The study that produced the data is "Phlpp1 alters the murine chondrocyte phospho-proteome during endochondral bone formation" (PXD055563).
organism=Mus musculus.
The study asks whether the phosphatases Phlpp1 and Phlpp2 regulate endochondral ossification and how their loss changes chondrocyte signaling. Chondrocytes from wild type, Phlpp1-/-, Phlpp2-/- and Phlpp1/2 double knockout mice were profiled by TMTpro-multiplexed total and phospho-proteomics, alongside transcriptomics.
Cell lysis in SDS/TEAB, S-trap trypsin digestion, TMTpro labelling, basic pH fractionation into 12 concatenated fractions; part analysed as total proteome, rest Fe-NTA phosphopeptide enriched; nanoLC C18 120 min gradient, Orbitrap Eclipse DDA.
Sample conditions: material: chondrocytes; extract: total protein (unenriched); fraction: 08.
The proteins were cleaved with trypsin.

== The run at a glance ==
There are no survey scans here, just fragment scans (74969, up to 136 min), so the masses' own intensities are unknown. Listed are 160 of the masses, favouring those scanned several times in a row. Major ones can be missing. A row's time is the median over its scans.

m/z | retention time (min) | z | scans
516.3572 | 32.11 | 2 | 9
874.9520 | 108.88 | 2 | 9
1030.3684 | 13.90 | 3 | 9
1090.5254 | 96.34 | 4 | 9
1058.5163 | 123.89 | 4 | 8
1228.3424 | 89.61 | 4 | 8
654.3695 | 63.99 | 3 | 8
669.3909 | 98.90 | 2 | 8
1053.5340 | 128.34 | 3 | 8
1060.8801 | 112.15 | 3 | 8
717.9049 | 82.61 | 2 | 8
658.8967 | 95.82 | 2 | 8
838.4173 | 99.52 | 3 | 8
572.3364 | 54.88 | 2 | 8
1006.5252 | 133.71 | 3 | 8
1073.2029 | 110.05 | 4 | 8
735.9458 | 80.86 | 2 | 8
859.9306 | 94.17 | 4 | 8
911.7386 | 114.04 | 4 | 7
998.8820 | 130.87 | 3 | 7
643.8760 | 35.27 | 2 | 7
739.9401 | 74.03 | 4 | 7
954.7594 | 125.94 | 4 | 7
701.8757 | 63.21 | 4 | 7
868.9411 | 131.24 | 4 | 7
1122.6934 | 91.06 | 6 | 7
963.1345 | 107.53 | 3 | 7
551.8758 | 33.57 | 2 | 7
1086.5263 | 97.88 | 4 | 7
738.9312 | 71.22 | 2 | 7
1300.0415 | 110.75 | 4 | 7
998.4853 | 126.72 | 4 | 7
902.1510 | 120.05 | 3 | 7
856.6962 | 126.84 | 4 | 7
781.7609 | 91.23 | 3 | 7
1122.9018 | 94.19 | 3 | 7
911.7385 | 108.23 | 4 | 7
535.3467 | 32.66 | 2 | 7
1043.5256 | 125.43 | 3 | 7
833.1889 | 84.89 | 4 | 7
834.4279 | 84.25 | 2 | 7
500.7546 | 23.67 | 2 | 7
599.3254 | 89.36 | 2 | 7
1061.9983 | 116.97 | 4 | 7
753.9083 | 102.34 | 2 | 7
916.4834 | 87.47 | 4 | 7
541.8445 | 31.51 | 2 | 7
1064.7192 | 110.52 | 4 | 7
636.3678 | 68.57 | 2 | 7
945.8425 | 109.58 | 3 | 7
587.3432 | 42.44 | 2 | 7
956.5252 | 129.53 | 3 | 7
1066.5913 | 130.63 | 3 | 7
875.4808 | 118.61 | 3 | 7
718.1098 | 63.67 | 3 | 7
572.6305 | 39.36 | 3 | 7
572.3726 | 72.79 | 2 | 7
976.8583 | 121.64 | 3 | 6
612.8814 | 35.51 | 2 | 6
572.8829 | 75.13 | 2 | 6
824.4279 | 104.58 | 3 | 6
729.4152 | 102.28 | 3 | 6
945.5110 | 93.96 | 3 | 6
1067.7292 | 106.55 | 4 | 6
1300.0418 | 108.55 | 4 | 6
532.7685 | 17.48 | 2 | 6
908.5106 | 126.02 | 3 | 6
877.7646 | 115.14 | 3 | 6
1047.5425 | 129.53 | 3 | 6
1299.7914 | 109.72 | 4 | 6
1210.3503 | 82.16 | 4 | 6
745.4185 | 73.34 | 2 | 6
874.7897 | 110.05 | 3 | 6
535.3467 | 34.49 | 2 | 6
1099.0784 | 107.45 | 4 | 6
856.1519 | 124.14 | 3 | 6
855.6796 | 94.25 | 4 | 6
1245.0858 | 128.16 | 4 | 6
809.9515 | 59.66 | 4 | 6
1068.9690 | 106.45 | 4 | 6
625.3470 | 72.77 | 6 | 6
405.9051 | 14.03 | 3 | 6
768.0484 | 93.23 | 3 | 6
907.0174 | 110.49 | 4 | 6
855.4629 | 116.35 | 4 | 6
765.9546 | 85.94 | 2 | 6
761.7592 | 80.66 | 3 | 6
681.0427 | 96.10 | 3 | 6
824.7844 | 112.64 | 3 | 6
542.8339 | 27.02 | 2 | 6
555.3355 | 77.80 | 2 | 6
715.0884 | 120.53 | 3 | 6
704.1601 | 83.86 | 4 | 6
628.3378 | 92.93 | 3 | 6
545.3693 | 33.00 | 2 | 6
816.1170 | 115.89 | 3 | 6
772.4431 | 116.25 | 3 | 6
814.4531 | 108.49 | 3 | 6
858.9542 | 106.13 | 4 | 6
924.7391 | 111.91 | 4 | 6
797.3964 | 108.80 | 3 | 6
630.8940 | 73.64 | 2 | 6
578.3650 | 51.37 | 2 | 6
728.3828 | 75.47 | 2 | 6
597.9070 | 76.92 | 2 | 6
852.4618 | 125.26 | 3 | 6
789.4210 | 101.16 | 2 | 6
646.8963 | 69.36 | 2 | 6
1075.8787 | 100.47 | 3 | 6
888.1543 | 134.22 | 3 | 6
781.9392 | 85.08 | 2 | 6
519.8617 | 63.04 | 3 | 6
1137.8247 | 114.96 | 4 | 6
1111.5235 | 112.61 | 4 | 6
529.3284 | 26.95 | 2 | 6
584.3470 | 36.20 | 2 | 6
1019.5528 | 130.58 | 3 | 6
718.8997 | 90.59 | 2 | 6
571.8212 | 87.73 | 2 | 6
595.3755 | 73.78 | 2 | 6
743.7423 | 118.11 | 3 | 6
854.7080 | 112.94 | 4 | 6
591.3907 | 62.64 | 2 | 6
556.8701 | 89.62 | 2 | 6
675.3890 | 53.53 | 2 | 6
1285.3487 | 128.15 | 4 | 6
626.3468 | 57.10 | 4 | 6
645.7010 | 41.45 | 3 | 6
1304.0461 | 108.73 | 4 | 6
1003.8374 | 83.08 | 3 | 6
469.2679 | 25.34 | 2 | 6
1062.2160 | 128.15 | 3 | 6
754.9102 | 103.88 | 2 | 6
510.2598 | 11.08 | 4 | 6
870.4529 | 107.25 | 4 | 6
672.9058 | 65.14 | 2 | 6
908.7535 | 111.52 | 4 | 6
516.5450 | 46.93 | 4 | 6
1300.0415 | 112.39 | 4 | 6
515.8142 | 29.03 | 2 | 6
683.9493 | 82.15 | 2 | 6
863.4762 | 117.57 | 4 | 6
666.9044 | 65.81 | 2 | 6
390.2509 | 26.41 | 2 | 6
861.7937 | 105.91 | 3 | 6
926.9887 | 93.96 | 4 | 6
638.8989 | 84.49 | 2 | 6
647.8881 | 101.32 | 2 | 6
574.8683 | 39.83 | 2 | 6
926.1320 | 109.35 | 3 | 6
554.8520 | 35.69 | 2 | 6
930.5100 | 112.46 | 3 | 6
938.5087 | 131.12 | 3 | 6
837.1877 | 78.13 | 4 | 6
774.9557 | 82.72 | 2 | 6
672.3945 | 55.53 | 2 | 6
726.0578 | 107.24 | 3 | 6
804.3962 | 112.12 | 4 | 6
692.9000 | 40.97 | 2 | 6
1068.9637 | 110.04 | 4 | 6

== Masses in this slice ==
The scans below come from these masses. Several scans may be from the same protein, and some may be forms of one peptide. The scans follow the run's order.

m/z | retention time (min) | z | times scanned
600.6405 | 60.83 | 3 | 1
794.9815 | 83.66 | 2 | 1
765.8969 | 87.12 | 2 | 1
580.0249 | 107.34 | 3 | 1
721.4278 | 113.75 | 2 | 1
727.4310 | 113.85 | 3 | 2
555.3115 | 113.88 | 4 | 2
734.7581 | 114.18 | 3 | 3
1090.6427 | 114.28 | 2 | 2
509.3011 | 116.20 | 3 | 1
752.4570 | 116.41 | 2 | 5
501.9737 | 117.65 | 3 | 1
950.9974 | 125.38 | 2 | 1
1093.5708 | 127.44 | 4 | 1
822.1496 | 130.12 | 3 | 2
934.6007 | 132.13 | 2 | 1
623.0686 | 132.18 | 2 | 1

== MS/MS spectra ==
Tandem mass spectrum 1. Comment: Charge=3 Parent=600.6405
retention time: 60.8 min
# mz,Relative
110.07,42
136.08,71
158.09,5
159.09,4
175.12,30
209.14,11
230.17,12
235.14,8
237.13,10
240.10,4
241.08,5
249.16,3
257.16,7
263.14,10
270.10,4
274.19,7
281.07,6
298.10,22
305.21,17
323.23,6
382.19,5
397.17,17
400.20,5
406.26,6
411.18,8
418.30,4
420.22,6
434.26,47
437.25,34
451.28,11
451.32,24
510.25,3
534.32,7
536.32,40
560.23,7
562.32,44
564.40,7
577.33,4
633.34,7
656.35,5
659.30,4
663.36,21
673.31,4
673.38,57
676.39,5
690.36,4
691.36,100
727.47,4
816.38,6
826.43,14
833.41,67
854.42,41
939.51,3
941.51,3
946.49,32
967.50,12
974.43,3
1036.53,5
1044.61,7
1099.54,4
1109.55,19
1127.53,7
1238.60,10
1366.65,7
Fragment assignments:
mz,ion
175.12,y1
274.19,y2
437.25,y3
536.32,y4
673.38,y5
833.41,y6
946.49,y7
1109.55,y8
1238.60,y9
1366.65,y10
434.26,b1
562.32,b2
691.36,b3
854.42,b4
967.50,b5
1127.53,b6
158.09,y1-NH3
257.16,y2-NH3
420.22,y3-NH3
656.35,y5-NH3
816.38,y6-NH3
406.26,a1
534.32,a2
663.36,a3
826.43,a4
939.51,a5
1099.54,a6
209.14,HV-CO internal
235.14,VY-CO internal
237.13,HV internal
263.14,VY internal
270.10,C[+57.0215]H-CO internal
298.10,C[+57.0215]H internal
397.17,C[+57.0215]HV internal
400.20,HVY internal
411.18,LC[+57.0215]H internal
510.25,LC[+57.0215]HV internal
560.23,C[+57.0215]HVY internal
110.07,immonium H
136.08,immonium Y
305.21,whole tag
Peptide: [+304.2071]-EQEYLC[+57.0215]HVYVR, near certain, 99%
Source protein: Synaptobrevin homolog YKT6 (Ykt6, Q9CQW1)

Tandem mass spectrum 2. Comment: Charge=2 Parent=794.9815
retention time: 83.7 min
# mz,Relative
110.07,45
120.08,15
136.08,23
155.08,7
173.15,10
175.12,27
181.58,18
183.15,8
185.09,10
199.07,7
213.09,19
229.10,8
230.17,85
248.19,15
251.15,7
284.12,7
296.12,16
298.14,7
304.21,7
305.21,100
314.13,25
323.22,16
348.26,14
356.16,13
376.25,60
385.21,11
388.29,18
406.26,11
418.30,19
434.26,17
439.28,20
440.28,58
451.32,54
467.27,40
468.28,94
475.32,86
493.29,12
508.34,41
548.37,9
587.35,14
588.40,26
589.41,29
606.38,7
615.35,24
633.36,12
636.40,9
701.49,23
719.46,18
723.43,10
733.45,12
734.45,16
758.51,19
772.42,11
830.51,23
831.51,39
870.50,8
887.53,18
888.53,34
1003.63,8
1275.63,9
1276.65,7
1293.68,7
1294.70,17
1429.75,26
Fragment assignments:
mz,ion
451.32,y1
508.34,y2
636.40,y3
723.43,y4
870.50,y5
493.29,b2
606.38,b3
719.46,b4
120.08,immonium F
305.21,whole tag
Peptide: [+304.2071]-STLLFSQGK[+304.2071], very likely, 90%
Source protein: General transcription factor IIIC, polypeptide 3 (Gtf3c3, Q3TMP1)

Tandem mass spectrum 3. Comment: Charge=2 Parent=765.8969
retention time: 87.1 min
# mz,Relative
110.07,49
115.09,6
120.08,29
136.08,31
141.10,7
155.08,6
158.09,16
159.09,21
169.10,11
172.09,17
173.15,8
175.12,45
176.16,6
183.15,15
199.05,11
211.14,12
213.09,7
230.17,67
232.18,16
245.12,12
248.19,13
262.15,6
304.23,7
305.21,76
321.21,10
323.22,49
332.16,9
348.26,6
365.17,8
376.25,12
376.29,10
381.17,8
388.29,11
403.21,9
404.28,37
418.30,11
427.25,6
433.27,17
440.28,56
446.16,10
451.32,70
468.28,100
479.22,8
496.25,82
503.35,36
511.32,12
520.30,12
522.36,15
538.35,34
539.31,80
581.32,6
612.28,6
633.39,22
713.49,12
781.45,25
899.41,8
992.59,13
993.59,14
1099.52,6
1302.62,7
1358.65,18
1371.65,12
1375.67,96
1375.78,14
Fragment assignments:
mz,ion
175.12,y1
262.15,y2
496.25,y4
433.27,b1
520.30,b2
633.39,b3
158.09,y1-NH3
245.12,y2-NH3
332.16,y3-NH3
479.22,y4-NH3
120.08,immonium F
159.09,immonium W
305.21,whole tag
Peptide: [+304.2071]-QSIWTDFSSR, likely, 80%
Source protein: Long-chain fatty acid transport protein 4 (Slc27a4, Q91VE0), if the peptide is right

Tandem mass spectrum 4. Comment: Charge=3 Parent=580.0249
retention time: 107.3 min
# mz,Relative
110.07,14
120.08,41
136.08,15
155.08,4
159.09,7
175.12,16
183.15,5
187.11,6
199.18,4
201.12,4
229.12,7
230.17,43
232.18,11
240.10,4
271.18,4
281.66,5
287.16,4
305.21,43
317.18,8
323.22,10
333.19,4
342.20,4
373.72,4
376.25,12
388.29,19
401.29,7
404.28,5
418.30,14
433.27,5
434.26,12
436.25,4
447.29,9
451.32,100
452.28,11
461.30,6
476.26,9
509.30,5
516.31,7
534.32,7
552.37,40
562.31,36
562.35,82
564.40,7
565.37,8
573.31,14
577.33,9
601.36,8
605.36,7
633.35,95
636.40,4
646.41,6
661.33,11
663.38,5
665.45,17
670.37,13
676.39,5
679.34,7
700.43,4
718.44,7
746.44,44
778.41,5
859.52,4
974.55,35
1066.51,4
Fragment assignments:
mz,ion
451.32,y1
552.37,y2
665.45,y3
434.26,b1
562.31,b2
633.35,b3
746.44,b4
859.52,b5
974.55,b6
534.32,a2
605.36,a3
718.44,a4
201.12,ID-CO internal
229.12,ID internal
342.20,IID internal
305.21,whole tag
Peptide: [+304.2071]-EQAIIDVLTK[+304.2071], near certain, 99%
Source protein: Annexin A8 (Anxa8, O35640)

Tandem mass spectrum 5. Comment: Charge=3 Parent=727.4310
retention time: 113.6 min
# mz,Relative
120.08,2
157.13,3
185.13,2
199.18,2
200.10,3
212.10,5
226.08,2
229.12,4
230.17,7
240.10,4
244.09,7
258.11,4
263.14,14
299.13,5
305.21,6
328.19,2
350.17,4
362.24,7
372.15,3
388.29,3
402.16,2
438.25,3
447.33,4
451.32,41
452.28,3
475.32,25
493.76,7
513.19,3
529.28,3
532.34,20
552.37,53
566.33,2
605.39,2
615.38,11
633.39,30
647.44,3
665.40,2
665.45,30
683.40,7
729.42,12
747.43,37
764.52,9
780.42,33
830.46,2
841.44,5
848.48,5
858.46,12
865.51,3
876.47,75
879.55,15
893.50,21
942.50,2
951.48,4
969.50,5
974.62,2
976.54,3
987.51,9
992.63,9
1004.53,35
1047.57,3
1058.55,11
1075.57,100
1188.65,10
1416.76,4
Relative to scan 4, the neutral mass is about 442.22 Da heavier. The peaks in common include scan 4's y1, y2 and y3. Moved by the same mass: that scan's b1 to 876.47 (b6 here), b2 to 1004.53 (b7 here), b3 to 1075.57 (b8 here), b4 to 1188.65 (b9 here), b6 to 1416.76 (b11 here).
Fragment assignments:
mz,ion
451.32,y1
552.37,y2
665.45,y3
764.52,y4
879.55,y5
992.63,y6
362.24,b1
475.32,b2
532.34,b3
633.39,b4
747.43,b5
876.47,b6
1004.53,b7
1075.57,b8
1188.65,b9
1416.76,b11
647.44,y3-H2O
974.62,y6-H2O
615.38,b4-H2O
729.42,b5-H2O
858.46,b6-H2O
987.51,b7-NH3
1058.55,b8-NH3
447.33,a2
605.39,a4
848.48,a6
976.54,a7
1047.57,a8
157.13,AI-CO internal
185.13,AI internal
200.10,QA internal
226.08,NE-H2O internal
229.12,ID internal
240.10,EQ-H2O internal
244.09,NE internal
258.11,EQ internal
328.19,IDV internal
372.15,NEQ internal
402.16,GTNE internal
305.21,whole tag
Peptide: [+304.2071]-GIGTNEQAIIDVLTK[+304.2071], near certain, 99%
Source protein: Annexin A8 (Anxa8, O35640)

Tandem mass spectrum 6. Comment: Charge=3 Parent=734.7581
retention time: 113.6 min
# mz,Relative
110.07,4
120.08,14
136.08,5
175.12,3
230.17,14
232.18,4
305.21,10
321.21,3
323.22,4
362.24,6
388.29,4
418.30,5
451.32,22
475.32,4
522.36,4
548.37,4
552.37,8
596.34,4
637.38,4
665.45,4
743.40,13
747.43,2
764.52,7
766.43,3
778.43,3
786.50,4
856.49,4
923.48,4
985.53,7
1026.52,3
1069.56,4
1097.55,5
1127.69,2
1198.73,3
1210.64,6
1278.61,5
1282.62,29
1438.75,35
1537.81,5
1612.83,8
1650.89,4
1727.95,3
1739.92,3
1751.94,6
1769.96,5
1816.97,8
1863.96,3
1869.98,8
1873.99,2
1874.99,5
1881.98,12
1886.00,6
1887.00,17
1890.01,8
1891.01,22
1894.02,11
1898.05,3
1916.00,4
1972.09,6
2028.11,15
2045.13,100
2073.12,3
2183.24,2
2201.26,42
Against scan 5, this peptide measures about 21.98 Da heavier. Shared peaks include that scan's b1, b2, b5, y1, y2, y3 and y4. Shifted by that mass: that scan's b11 to 1438.75.
Fragment assignments:
mz,ion
451.32,y1
552.37,y2
665.45,y3
764.52,y4
1127.69,y7
1198.73,y8
1727.95,y13
362.24,b1
475.32,b2
747.43,b5
1438.75,b11
1537.81,b12
1650.89,b13
1751.94,b14
305.21,whole tag
Peptide: [+304.2071]-GIGTNEQAIIDVLTK[+304.2071] and a sodium ion in place of a proton (+21.982 Da), position not fixed by the fragments, very likely, 90%
Source protein: Annexin A8 (Anxa8, O35640)

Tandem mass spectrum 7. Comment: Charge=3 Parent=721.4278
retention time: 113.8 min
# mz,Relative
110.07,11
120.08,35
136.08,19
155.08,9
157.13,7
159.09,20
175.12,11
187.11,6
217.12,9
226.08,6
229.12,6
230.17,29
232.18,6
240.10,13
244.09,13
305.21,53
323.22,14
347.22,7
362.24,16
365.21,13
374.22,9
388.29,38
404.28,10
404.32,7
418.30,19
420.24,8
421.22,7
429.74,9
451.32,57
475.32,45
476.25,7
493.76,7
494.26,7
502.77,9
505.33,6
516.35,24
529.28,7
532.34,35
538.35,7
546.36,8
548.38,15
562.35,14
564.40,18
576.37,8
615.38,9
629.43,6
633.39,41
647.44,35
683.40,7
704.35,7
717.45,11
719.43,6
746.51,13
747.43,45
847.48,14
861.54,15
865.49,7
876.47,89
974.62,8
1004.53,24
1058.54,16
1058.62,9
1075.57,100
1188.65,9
Against scan 5, this peptide measures about 18.01 Da lighter. Recurring here: that scan's b3, b4, b5, b6, b7, b8, b9 and y1. Shifted by that mass: scan 5's y3 to 647.44, y4 to 746.51, y5 to 861.54, y6 to 974.62.
Fragment assignments:
mz,ion
451.32,y1
647.44,y3
746.51,y4
861.54,y5
974.62,y6
362.24,b1
475.32,b2
532.34,b3
633.39,b4
747.43,b5
876.47,b6
1004.53,b7
1075.57,b8
1188.65,b9
516.35,y2-H2O
629.43,y3-H2O
615.38,b4-H2O
1058.54,b8-NH3
226.08,NE-H2O internal
229.12,ID internal
244.09,NE internal
305.21,whole tag
Peptide: [+304.2071]-GIGTNEQAIIDVLT[-18.0106]K[+304.2071], very likely, 90%
Source protein: Annexin A8 (Anxa8, O35640)

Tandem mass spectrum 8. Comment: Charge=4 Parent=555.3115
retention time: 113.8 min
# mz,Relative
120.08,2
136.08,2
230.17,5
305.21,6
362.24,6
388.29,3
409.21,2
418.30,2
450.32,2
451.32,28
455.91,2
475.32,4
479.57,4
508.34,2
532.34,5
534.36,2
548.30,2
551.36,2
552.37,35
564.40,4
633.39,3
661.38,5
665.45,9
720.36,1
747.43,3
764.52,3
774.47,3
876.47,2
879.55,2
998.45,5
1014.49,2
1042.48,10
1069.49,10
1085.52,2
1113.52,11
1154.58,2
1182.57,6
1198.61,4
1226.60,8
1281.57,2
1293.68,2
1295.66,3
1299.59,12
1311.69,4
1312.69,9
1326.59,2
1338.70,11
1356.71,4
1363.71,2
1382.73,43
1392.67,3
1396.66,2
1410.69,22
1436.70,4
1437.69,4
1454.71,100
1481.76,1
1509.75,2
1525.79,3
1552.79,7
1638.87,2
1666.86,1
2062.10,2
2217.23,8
Against scan 5, this peptide measures about 37.95 Da heavier. The peaks in common include that scan's b3, b4, b5, y1, y2, y3, y4 and y5. Moved by the same mass: scan 5's b7 to 1042.48, b8 to 1113.52, b9 to 1226.60, b11 to 1454.71.
Fragment assignments:
mz,ion
451.32,y1
552.37,y2
665.45,y3
764.52,y4
879.55,y5
362.24,b1
475.32,b2
532.34,b3
633.39,b4
747.43,b5
1042.48,b7
1113.52,b8
1226.60,b9
1454.71,b11
1666.86,b13
534.36,y2-H2O
1436.70,b11-H2O
1437.69,b11-NH3
1014.49,a7
1085.52,a8
1198.61,a9
1638.87,a13
305.21,whole tag
Peptide: [+304.2071]-GIGTNEQAIIDVLTK[+304.2071] with a calcium ion in place of two protons (+37.947 Da) (unlocalised), very likely, 90%
Source protein: Annexin A8 (Anxa8, O35640)

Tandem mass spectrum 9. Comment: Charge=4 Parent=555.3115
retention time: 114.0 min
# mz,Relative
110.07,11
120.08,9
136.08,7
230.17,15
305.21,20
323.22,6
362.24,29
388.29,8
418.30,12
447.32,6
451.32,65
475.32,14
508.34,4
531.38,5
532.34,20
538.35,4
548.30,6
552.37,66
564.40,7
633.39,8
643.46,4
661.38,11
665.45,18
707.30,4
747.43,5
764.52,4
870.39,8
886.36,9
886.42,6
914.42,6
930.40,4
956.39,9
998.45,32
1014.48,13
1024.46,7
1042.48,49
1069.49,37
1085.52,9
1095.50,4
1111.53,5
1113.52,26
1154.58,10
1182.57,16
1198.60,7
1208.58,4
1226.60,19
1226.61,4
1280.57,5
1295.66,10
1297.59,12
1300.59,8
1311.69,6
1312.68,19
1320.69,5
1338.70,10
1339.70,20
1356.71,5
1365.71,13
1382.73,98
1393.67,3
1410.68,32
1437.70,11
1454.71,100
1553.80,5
Same precursor as scan 8 and at about the same time. The peaks in common include scan 8's b7, b8, b9, b11, y1, y2, y3 and y4.
Fragment assignments:
mz,ion
451.32,y1
552.37,y2
665.45,y3
764.52,y4
362.24,b1
475.32,b2
532.34,b3
633.39,b4
747.43,b5
914.42,b6
1042.48,b7
1113.52,b8
1226.60,b9
1454.71,b11
1024.46,b7-H2O
1095.50,b8-H2O
1208.58,b9-H2O
1437.70,b11-NH3
447.32,a2
886.42,a6
1014.48,a7
1085.52,a8
1198.60,a9
305.21,whole tag
Peptide: [+304.2071]-GIGTNEQAIIDVLTK[+304.2071] with a calcium ion in place of two protons (+37.947 Da); the site is not settled, very likely, 90%
Source protein: Annexin A8 (Anxa8, O35640)

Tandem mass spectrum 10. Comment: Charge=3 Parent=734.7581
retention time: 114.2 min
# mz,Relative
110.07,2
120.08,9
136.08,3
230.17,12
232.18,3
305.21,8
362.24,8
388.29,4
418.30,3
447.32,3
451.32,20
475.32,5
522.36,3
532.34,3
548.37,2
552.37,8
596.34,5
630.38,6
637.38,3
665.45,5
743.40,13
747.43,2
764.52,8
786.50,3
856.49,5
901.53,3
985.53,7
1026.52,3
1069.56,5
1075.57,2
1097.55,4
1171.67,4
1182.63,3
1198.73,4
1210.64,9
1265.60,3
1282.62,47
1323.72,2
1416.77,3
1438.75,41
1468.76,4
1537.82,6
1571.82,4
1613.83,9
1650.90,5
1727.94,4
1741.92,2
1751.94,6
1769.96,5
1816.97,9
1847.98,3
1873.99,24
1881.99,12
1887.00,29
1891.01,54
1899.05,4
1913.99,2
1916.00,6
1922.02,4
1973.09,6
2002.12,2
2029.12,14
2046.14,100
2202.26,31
Same precursor as scan 6. Recurring here: that scan's b13, b14, y1, y2, y3, y4, y8 and y13.
Fragment assignments:
mz,ion
451.32,y1
552.37,y2
665.45,y3
764.52,y4
901.53,y5
1198.73,y8
1727.94,y13
362.24,b1
475.32,b2
532.34,b3
747.43,b5
1075.57,b8
1438.75,b11
1537.82,b12
1650.90,b13
1751.94,b14
447.32,a2
2202.26,parent
305.21,whole tag
Peptide: [+304.2071]-GIGTNEQAIIDVLTK[+304.2071] plus a sodium ion in place of a proton (+21.982 Da), site not determined, very likely, 90%
Source protein: Annexin A8 (Anxa8, O35640)

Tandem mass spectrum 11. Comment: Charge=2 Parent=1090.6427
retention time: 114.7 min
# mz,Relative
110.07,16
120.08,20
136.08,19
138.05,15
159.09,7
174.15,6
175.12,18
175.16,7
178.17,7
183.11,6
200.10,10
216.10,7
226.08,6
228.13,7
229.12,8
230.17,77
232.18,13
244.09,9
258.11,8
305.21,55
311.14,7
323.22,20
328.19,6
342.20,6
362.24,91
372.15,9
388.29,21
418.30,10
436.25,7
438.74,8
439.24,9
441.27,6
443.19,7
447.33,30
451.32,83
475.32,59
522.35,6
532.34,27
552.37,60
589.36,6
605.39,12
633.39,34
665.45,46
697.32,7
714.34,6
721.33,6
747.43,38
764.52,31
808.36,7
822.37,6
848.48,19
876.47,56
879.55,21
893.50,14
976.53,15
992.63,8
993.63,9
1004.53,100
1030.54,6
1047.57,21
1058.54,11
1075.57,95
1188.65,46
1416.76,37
The same neutral mass as scan 5, in a different charge state. Shared peaks include that scan's b9, b11, y1, y2, y3, y4, y5 and y6.
Fragment assignments:
mz,ion
451.32,y1
552.37,y2
665.45,y3
764.52,y4
879.55,y5
992.63,y6
362.24,b1
475.32,b2
532.34,b3
633.39,b4
747.43,b5
876.47,b6
1004.53,b7
1075.57,b8
1188.65,b9
1416.76,b11
1058.54,b8-NH3
447.33,a2
605.39,a4
848.48,a6
976.53,a7
1047.57,a8
200.10,QA internal
216.10,TN internal
226.08,NE-H2O internal
229.12,ID internal
244.09,NE internal
258.11,EQ internal
328.19,IDV internal
342.20,IID internal
372.15,NEQ internal
441.27,IIDV internal
443.19,NEQA internal
305.21,whole tag
993.63,y6 isotope
Peptide: [+304.2071]-GIGTNEQAIIDVLTK[+304.2071], near certain, 99%
Source protein: Annexin A8 (Anxa8, O35640)

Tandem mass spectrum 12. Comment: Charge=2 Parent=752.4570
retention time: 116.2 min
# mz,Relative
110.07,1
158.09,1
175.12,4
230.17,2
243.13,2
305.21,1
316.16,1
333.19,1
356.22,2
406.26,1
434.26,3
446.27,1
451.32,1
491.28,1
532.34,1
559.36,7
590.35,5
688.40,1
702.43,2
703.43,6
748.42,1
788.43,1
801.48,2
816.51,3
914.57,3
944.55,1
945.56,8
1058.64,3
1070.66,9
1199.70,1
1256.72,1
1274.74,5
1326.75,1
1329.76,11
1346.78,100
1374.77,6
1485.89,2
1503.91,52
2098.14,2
Fragment assignments:
mz,ion
175.12,y1
333.19,y3
446.27,y4
559.36,y5
688.40,y6
801.48,y7
914.57,y8
1070.66,y10
434.26,b1
491.28,b2
590.35,b3
703.43,b4
816.51,b5
945.56,b6
1058.64,b7
158.09,y1-NH3
316.16,y3-NH3
406.26,a1
1503.91,parent
356.22,IIE internal
305.21,whole tag
Peptide: [+304.2071]-EGVIIEILASR, near certain, 99%
Source protein: Annexin A8 (Anxa8, O35640)

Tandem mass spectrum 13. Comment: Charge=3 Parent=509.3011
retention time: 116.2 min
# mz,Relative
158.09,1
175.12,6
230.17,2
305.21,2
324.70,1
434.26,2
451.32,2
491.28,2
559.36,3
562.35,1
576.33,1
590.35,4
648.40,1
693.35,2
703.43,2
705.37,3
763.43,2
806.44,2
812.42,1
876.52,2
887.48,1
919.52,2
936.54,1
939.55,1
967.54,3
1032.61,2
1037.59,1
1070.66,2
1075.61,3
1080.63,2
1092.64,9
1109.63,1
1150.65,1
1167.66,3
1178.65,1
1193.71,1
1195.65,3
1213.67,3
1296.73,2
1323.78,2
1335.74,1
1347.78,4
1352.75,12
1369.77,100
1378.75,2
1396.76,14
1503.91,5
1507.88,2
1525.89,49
Compared with scan 12, this peptide measures about 21.98 Da heavier. Shared peaks include scan 12's b1, b2, b3, b4, y1 and y5. Shifted by that mass: that scan's b6 to 967.54, b7 to 1080.63, y10 to 1092.64.
Fragment assignments:
mz,ion
175.12,y1
559.36,y5
1092.64,y10
434.26,b1
491.28,b2
590.35,b3
703.43,b4
967.54,b6
1080.63,b7
1193.71,b8
158.09,y1-NH3
693.35,y6-NH3
806.44,y7-NH3
919.52,y8-NH3
1075.61,y10-NH3
562.35,a3
939.55,a6
1525.89,parent
305.21,whole tag
Peptide: [+304.2071]-EGVIIEILASR, carrying a sodium ion in place of a proton (+21.982 Da) at an undetermined site, very likely, 90%
Source protein: Annexin A8 (Anxa8, O35640)

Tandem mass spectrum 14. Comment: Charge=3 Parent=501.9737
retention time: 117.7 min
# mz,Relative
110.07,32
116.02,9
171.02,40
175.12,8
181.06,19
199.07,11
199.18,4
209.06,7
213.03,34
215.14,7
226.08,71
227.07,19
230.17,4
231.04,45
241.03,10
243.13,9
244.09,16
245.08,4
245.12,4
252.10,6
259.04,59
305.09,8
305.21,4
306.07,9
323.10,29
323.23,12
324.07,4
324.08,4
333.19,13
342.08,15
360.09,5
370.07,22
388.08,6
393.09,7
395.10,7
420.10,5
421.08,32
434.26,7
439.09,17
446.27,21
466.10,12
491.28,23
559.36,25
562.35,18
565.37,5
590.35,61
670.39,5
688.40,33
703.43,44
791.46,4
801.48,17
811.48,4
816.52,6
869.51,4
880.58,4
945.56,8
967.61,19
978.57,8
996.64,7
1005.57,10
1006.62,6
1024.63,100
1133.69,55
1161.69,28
The same neutral mass as scan 12, at another charge. The peaks in common include scan 12's b5, b6, y1, y3, y4, y5, y6 and y7.
Fragment assignments:
mz,ion
175.12,y1
333.19,y3
446.27,y4
559.36,y5
688.40,y6
801.48,y7
434.26,b1
491.28,b2
590.35,b3
703.43,b4
816.52,b5
945.56,b6
245.12,y2-NH3
670.39,y6-H2O
562.35,a3
305.21,whole tag
Peptide: [+304.2071]-EGVIIEILASR, near certain, 99%
Source protein: Annexin A8 (Anxa8, O35640)

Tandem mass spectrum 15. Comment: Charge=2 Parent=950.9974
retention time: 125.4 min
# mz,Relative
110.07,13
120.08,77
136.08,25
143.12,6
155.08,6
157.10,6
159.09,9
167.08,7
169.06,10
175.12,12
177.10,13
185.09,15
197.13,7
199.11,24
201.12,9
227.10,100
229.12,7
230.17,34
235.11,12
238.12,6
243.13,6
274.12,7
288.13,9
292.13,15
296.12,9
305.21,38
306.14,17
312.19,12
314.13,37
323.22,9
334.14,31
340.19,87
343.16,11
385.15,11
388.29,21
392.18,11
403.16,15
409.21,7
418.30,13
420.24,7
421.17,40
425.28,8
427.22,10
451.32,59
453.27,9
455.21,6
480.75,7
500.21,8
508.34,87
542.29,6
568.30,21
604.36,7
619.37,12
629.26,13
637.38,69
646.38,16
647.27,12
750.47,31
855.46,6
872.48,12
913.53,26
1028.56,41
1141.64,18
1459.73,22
Fragment assignments:
mz,ion
451.32,y1
508.34,y2
637.38,y3
750.47,y4
913.53,y5
1028.56,y6
1141.64,y7
334.14,b3
421.17,b4
647.27,b6
619.37,y3-H2O
169.06,b2-H2O
403.16,b4-H2O
500.21,b5-H2O
629.26,b6-H2O
306.14,a3
157.10,SP-CO internal
167.08,SP-H2O internal
185.09,SP internal
199.11,PE-CO internal
201.12,ID-CO internal
227.10,PE internal
229.12,ID internal
235.11,FS internal
243.13,EL internal
274.12,GFS-H2O internal
292.13,GFS internal
296.12,SPE-H2O internal
314.13,SPE internal
340.19,PEL internal
392.18,IDY internal
427.22,SPEL internal
453.27,PELI internal
568.30,PELID internal
120.08,immonium F
136.08,immonium Y
305.21,whole tag
Peptide: [+42.0106]-SGFSPELIDYLEGK[+304.2071], near certain, 99%
Source protein: General transcription factor IIIC, polypeptide 3 (Gtf3c3, Q3TMP1)

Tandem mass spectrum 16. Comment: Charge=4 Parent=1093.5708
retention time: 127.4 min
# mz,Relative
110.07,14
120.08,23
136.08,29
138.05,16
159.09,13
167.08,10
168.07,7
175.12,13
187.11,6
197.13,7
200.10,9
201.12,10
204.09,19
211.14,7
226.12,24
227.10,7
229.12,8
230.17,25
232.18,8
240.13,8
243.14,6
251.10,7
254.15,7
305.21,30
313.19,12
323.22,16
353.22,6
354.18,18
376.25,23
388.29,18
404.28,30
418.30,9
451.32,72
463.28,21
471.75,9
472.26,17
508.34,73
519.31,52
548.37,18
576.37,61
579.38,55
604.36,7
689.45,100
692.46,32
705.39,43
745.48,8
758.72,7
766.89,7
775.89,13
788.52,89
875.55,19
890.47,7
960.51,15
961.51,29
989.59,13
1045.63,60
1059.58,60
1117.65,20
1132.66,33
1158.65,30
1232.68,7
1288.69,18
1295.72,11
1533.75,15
Fragment assignments:
mz,ion
451.32,y1
508.34,y2
579.38,y3
692.46,y4
1045.63,y7
1132.66,y8
1295.72,y9
376.25,b1
463.28,b2
576.37,b3
689.45,b4
788.52,b5
875.55,b6
989.59,b7
1117.65,b8
548.37,a3
187.11,VS internal
200.10,AQ internal
201.12,SL internal
226.12,PQ internal
251.10,YS internal
313.19,LAQ internal
354.18,PQQ internal
136.08,immonium Y
305.21,whole tag
Peptide: [+304.2071]-ASLLVSNQNGNM[+15.9949]YTSSVYGSLASVLAQYSPQQLAGK[+304.2071], very likely, 90%
Source protein: Hydroxymethylglutaryl-CoA synthase, cytoplasmic (Hmgcs1, Q8JZK9)

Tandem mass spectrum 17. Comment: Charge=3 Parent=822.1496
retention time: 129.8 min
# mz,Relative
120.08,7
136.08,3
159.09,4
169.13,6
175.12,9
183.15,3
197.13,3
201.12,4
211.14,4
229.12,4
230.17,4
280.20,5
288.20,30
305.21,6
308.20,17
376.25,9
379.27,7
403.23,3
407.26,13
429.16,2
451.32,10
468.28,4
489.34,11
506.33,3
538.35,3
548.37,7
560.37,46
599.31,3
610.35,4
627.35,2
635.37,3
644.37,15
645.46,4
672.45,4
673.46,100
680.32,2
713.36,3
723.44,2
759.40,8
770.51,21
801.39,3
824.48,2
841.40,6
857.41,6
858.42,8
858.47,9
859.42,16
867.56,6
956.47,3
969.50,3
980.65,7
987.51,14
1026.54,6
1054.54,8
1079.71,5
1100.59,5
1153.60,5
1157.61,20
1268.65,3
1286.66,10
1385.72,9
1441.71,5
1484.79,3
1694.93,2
Fragment assignments:
mz,ion
175.12,y1
288.20,y2
403.23,y3
644.37,y5
759.40,y6
858.47,y7
987.51,y8
1100.59,y9
1157.61,y10
1286.66,y11
1385.72,y12
1484.79,y13
1694.93,y15
376.25,b1
489.34,b2
560.37,b3
673.46,b4
770.51,b5
867.56,b6
980.65,b7
1079.71,b8
627.35,y5-NH3
969.50,y8-H2O
1268.65,y11-H2O
645.46,a4
183.15,LP-CO internal
201.12,VE-CO internal
211.14,LP internal
229.12,VE internal
308.20,LPP internal
407.26,PPLV internal
506.33,PPLVV internal
635.37,PPLVVE internal
305.21,whole tag
Peptide: [+304.2071]-ALALPPLVVEGIEVDQLDLR, near certain, 99%
Source protein: General transcription factor IIIC, polypeptide 3 (Gtf3c3, Q3TMP1)

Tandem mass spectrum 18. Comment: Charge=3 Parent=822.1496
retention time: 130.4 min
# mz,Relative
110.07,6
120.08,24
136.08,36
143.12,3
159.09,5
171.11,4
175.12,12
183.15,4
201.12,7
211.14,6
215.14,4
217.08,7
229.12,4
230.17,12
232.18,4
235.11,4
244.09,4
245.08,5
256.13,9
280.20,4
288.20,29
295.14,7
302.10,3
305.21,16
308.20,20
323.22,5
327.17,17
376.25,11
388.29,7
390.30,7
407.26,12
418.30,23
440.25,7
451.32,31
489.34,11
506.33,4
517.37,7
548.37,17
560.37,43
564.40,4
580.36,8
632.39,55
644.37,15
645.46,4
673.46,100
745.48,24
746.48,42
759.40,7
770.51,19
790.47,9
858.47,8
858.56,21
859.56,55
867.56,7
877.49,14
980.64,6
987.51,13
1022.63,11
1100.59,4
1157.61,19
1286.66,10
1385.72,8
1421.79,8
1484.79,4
Same precursor as scan 17. Shared peaks include that scan's y6, y7, y8, y9, y10, y11, y12 and y13.
Fragment assignments:
mz,ion
175.12,y1
288.20,y2
644.37,y5
759.40,y6
858.47,y7
987.51,y8
1100.59,y9
1157.61,y10
1286.66,y11
1385.72,y12
1484.79,y13
376.25,b1
489.34,b2
560.37,b3
673.46,b4
770.51,b5
867.56,b6
980.64,b7
645.46,a4
308.20,LPP internal
407.26,PPLV internal
506.33,PPLVV internal
305.21,whole tag
Peptide: [+304.2071]-ALALPPLVVEGIEVDQLDLR, near certain, 99%
Source protein: General transcription factor IIIC, polypeptide 3 (Gtf3c3, Q3TMP1)

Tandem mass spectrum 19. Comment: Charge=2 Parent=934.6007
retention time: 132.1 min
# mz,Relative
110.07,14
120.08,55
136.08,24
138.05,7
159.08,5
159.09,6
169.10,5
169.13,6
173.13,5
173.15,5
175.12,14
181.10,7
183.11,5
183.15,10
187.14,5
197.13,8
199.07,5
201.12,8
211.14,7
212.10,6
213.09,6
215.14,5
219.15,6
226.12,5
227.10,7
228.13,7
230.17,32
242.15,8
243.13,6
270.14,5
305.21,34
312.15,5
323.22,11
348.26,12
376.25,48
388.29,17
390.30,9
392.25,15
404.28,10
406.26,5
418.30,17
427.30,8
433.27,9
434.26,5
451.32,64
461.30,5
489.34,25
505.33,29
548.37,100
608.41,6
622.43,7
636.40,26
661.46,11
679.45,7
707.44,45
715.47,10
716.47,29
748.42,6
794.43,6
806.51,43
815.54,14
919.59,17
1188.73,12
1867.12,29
Fragment assignments:
mz,ion
451.32,y1
548.37,y2
661.46,y3
376.25,b1
489.34,b2
636.40,b3
707.44,b4
806.51,b5
919.59,b6
1188.73,b9-H2O
348.26,a1
608.41,a3
679.45,a4
183.15,LP-CO internal
187.14,LT-CO internal
197.13,LT-H2O internal
211.14,LP internal
215.14,LT internal
120.08,immonium F
305.21,whole tag
Peptide: [+304.2071]-AIFAVLTSVLPK[+304.2071] via the M+1 peak, near certain, 99%
Source protein: General transcription factor IIIC, polypeptide 3 (Gtf3c3, Q3TMP1)

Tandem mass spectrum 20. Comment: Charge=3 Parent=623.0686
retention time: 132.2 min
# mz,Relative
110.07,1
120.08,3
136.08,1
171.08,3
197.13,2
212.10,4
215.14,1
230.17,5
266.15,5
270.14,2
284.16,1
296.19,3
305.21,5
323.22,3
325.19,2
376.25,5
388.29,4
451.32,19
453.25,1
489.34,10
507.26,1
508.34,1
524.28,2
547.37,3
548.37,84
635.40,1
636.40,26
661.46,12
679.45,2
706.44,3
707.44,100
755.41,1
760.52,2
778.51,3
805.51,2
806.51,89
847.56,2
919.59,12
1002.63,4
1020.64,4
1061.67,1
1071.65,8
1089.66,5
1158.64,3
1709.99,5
Fragment assignments:
mz,ion
451.32,y1
548.37,y2
661.46,y3
760.52,y4
847.56,y5
376.25,b1
489.34,b2
636.40,b3
707.44,b4
806.51,b5
919.59,b6
1020.64,b7
1002.63,b7-H2O
1089.66,b8-H2O
679.45,a4
778.51,a5
197.13,LT-H2O internal
215.14,LT internal
120.08,immonium F
305.21,whole tag
Peptide: [+304.2071]-AIFAVLTSVLPK[+304.2071], near certain, 99%
Source protein: General transcription factor IIIC, polypeptide 3 (Gtf3c3, Q3TMP1)

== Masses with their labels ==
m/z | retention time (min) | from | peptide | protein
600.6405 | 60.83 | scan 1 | [+304.2071]-EQEYLC[+57.0215]HVYVR | Ykt6
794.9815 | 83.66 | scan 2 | [+304.2071]-STLLFSQGK[+304.2071] | Gtf3c3
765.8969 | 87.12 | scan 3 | [+304.2071]-QSIWTDFSSR (uncertain) | Slc27a4, if the peptide is right
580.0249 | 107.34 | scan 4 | [+304.2071]-EQAIIDVLTK[+304.2071] | Anxa8
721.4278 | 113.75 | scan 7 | [+304.2071]-GIGTNEQAIIDVLT[-18.0106]K[+304.2071] | Anxa8
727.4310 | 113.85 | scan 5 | [+304.2071]-GIGTNEQAIIDVLTK[+304.2071] | Anxa8
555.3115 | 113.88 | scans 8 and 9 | [+304.2071]-GIGTNEQAIIDVLTK[+304.2071] and a calcium ion in place of two protons (+37.947 Da), position not fixed by the fragments | Anxa8
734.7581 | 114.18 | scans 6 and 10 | [+304.2071]-GIGTNEQAIIDVLTK[+304.2071] + a sodium ion in place of a proton (+21.982 Da) (site open) | Anxa8
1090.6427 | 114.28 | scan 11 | [+304.2071]-GIGTNEQAIIDVLTK[+304.2071] | Anxa8
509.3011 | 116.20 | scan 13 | [+304.2071]-EGVIIEILASR plus a sodium ion in place of a proton (+21.982 Da), site not determined | Anxa8
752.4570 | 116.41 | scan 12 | [+304.2071]-EGVIIEILASR | Anxa8
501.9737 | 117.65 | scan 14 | [+304.2071]-EGVIIEILASR | Anxa8
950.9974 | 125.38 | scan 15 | [+42.0106]-SGFSPELIDYLEGK[+304.2071] | Gtf3c3
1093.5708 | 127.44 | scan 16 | [+304.2071]-ASLLVSNQNGNM[+15.9949]YTSSVYGSLASVLAQYSPQQLAGK[+304.2071] | Hmgcs1
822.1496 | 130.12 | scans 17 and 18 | [+304.2071]-ALALPPLVVEGIEVDQLDLR | Gtf3c3
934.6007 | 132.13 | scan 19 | [+304.2071]-AIFAVLTSVLPK[+304.2071] via the M+1 peak | Gtf3c3
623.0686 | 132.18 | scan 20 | [+304.2071]-AIFAVLTSVLPK[+304.2071] | Gtf3c3

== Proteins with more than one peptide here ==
- Scans 2, 15, 17, 18, 19 and 20: 4 peptides of General transcription factor IIIC, polypeptide 3 (Gtf3c3, Q3TMP1). These scans cover residues 2-15, 536-544, 607-618 and 833-852 of its 882 residues.
- Scans 4, 5, 6, 7, 8, 9, 10, 11, 12, 13 and 14: 3 peptides of Annexin A8 (Anxa8, O35640). These scans cover residues 36-50 and 113-123 of its 327 residues.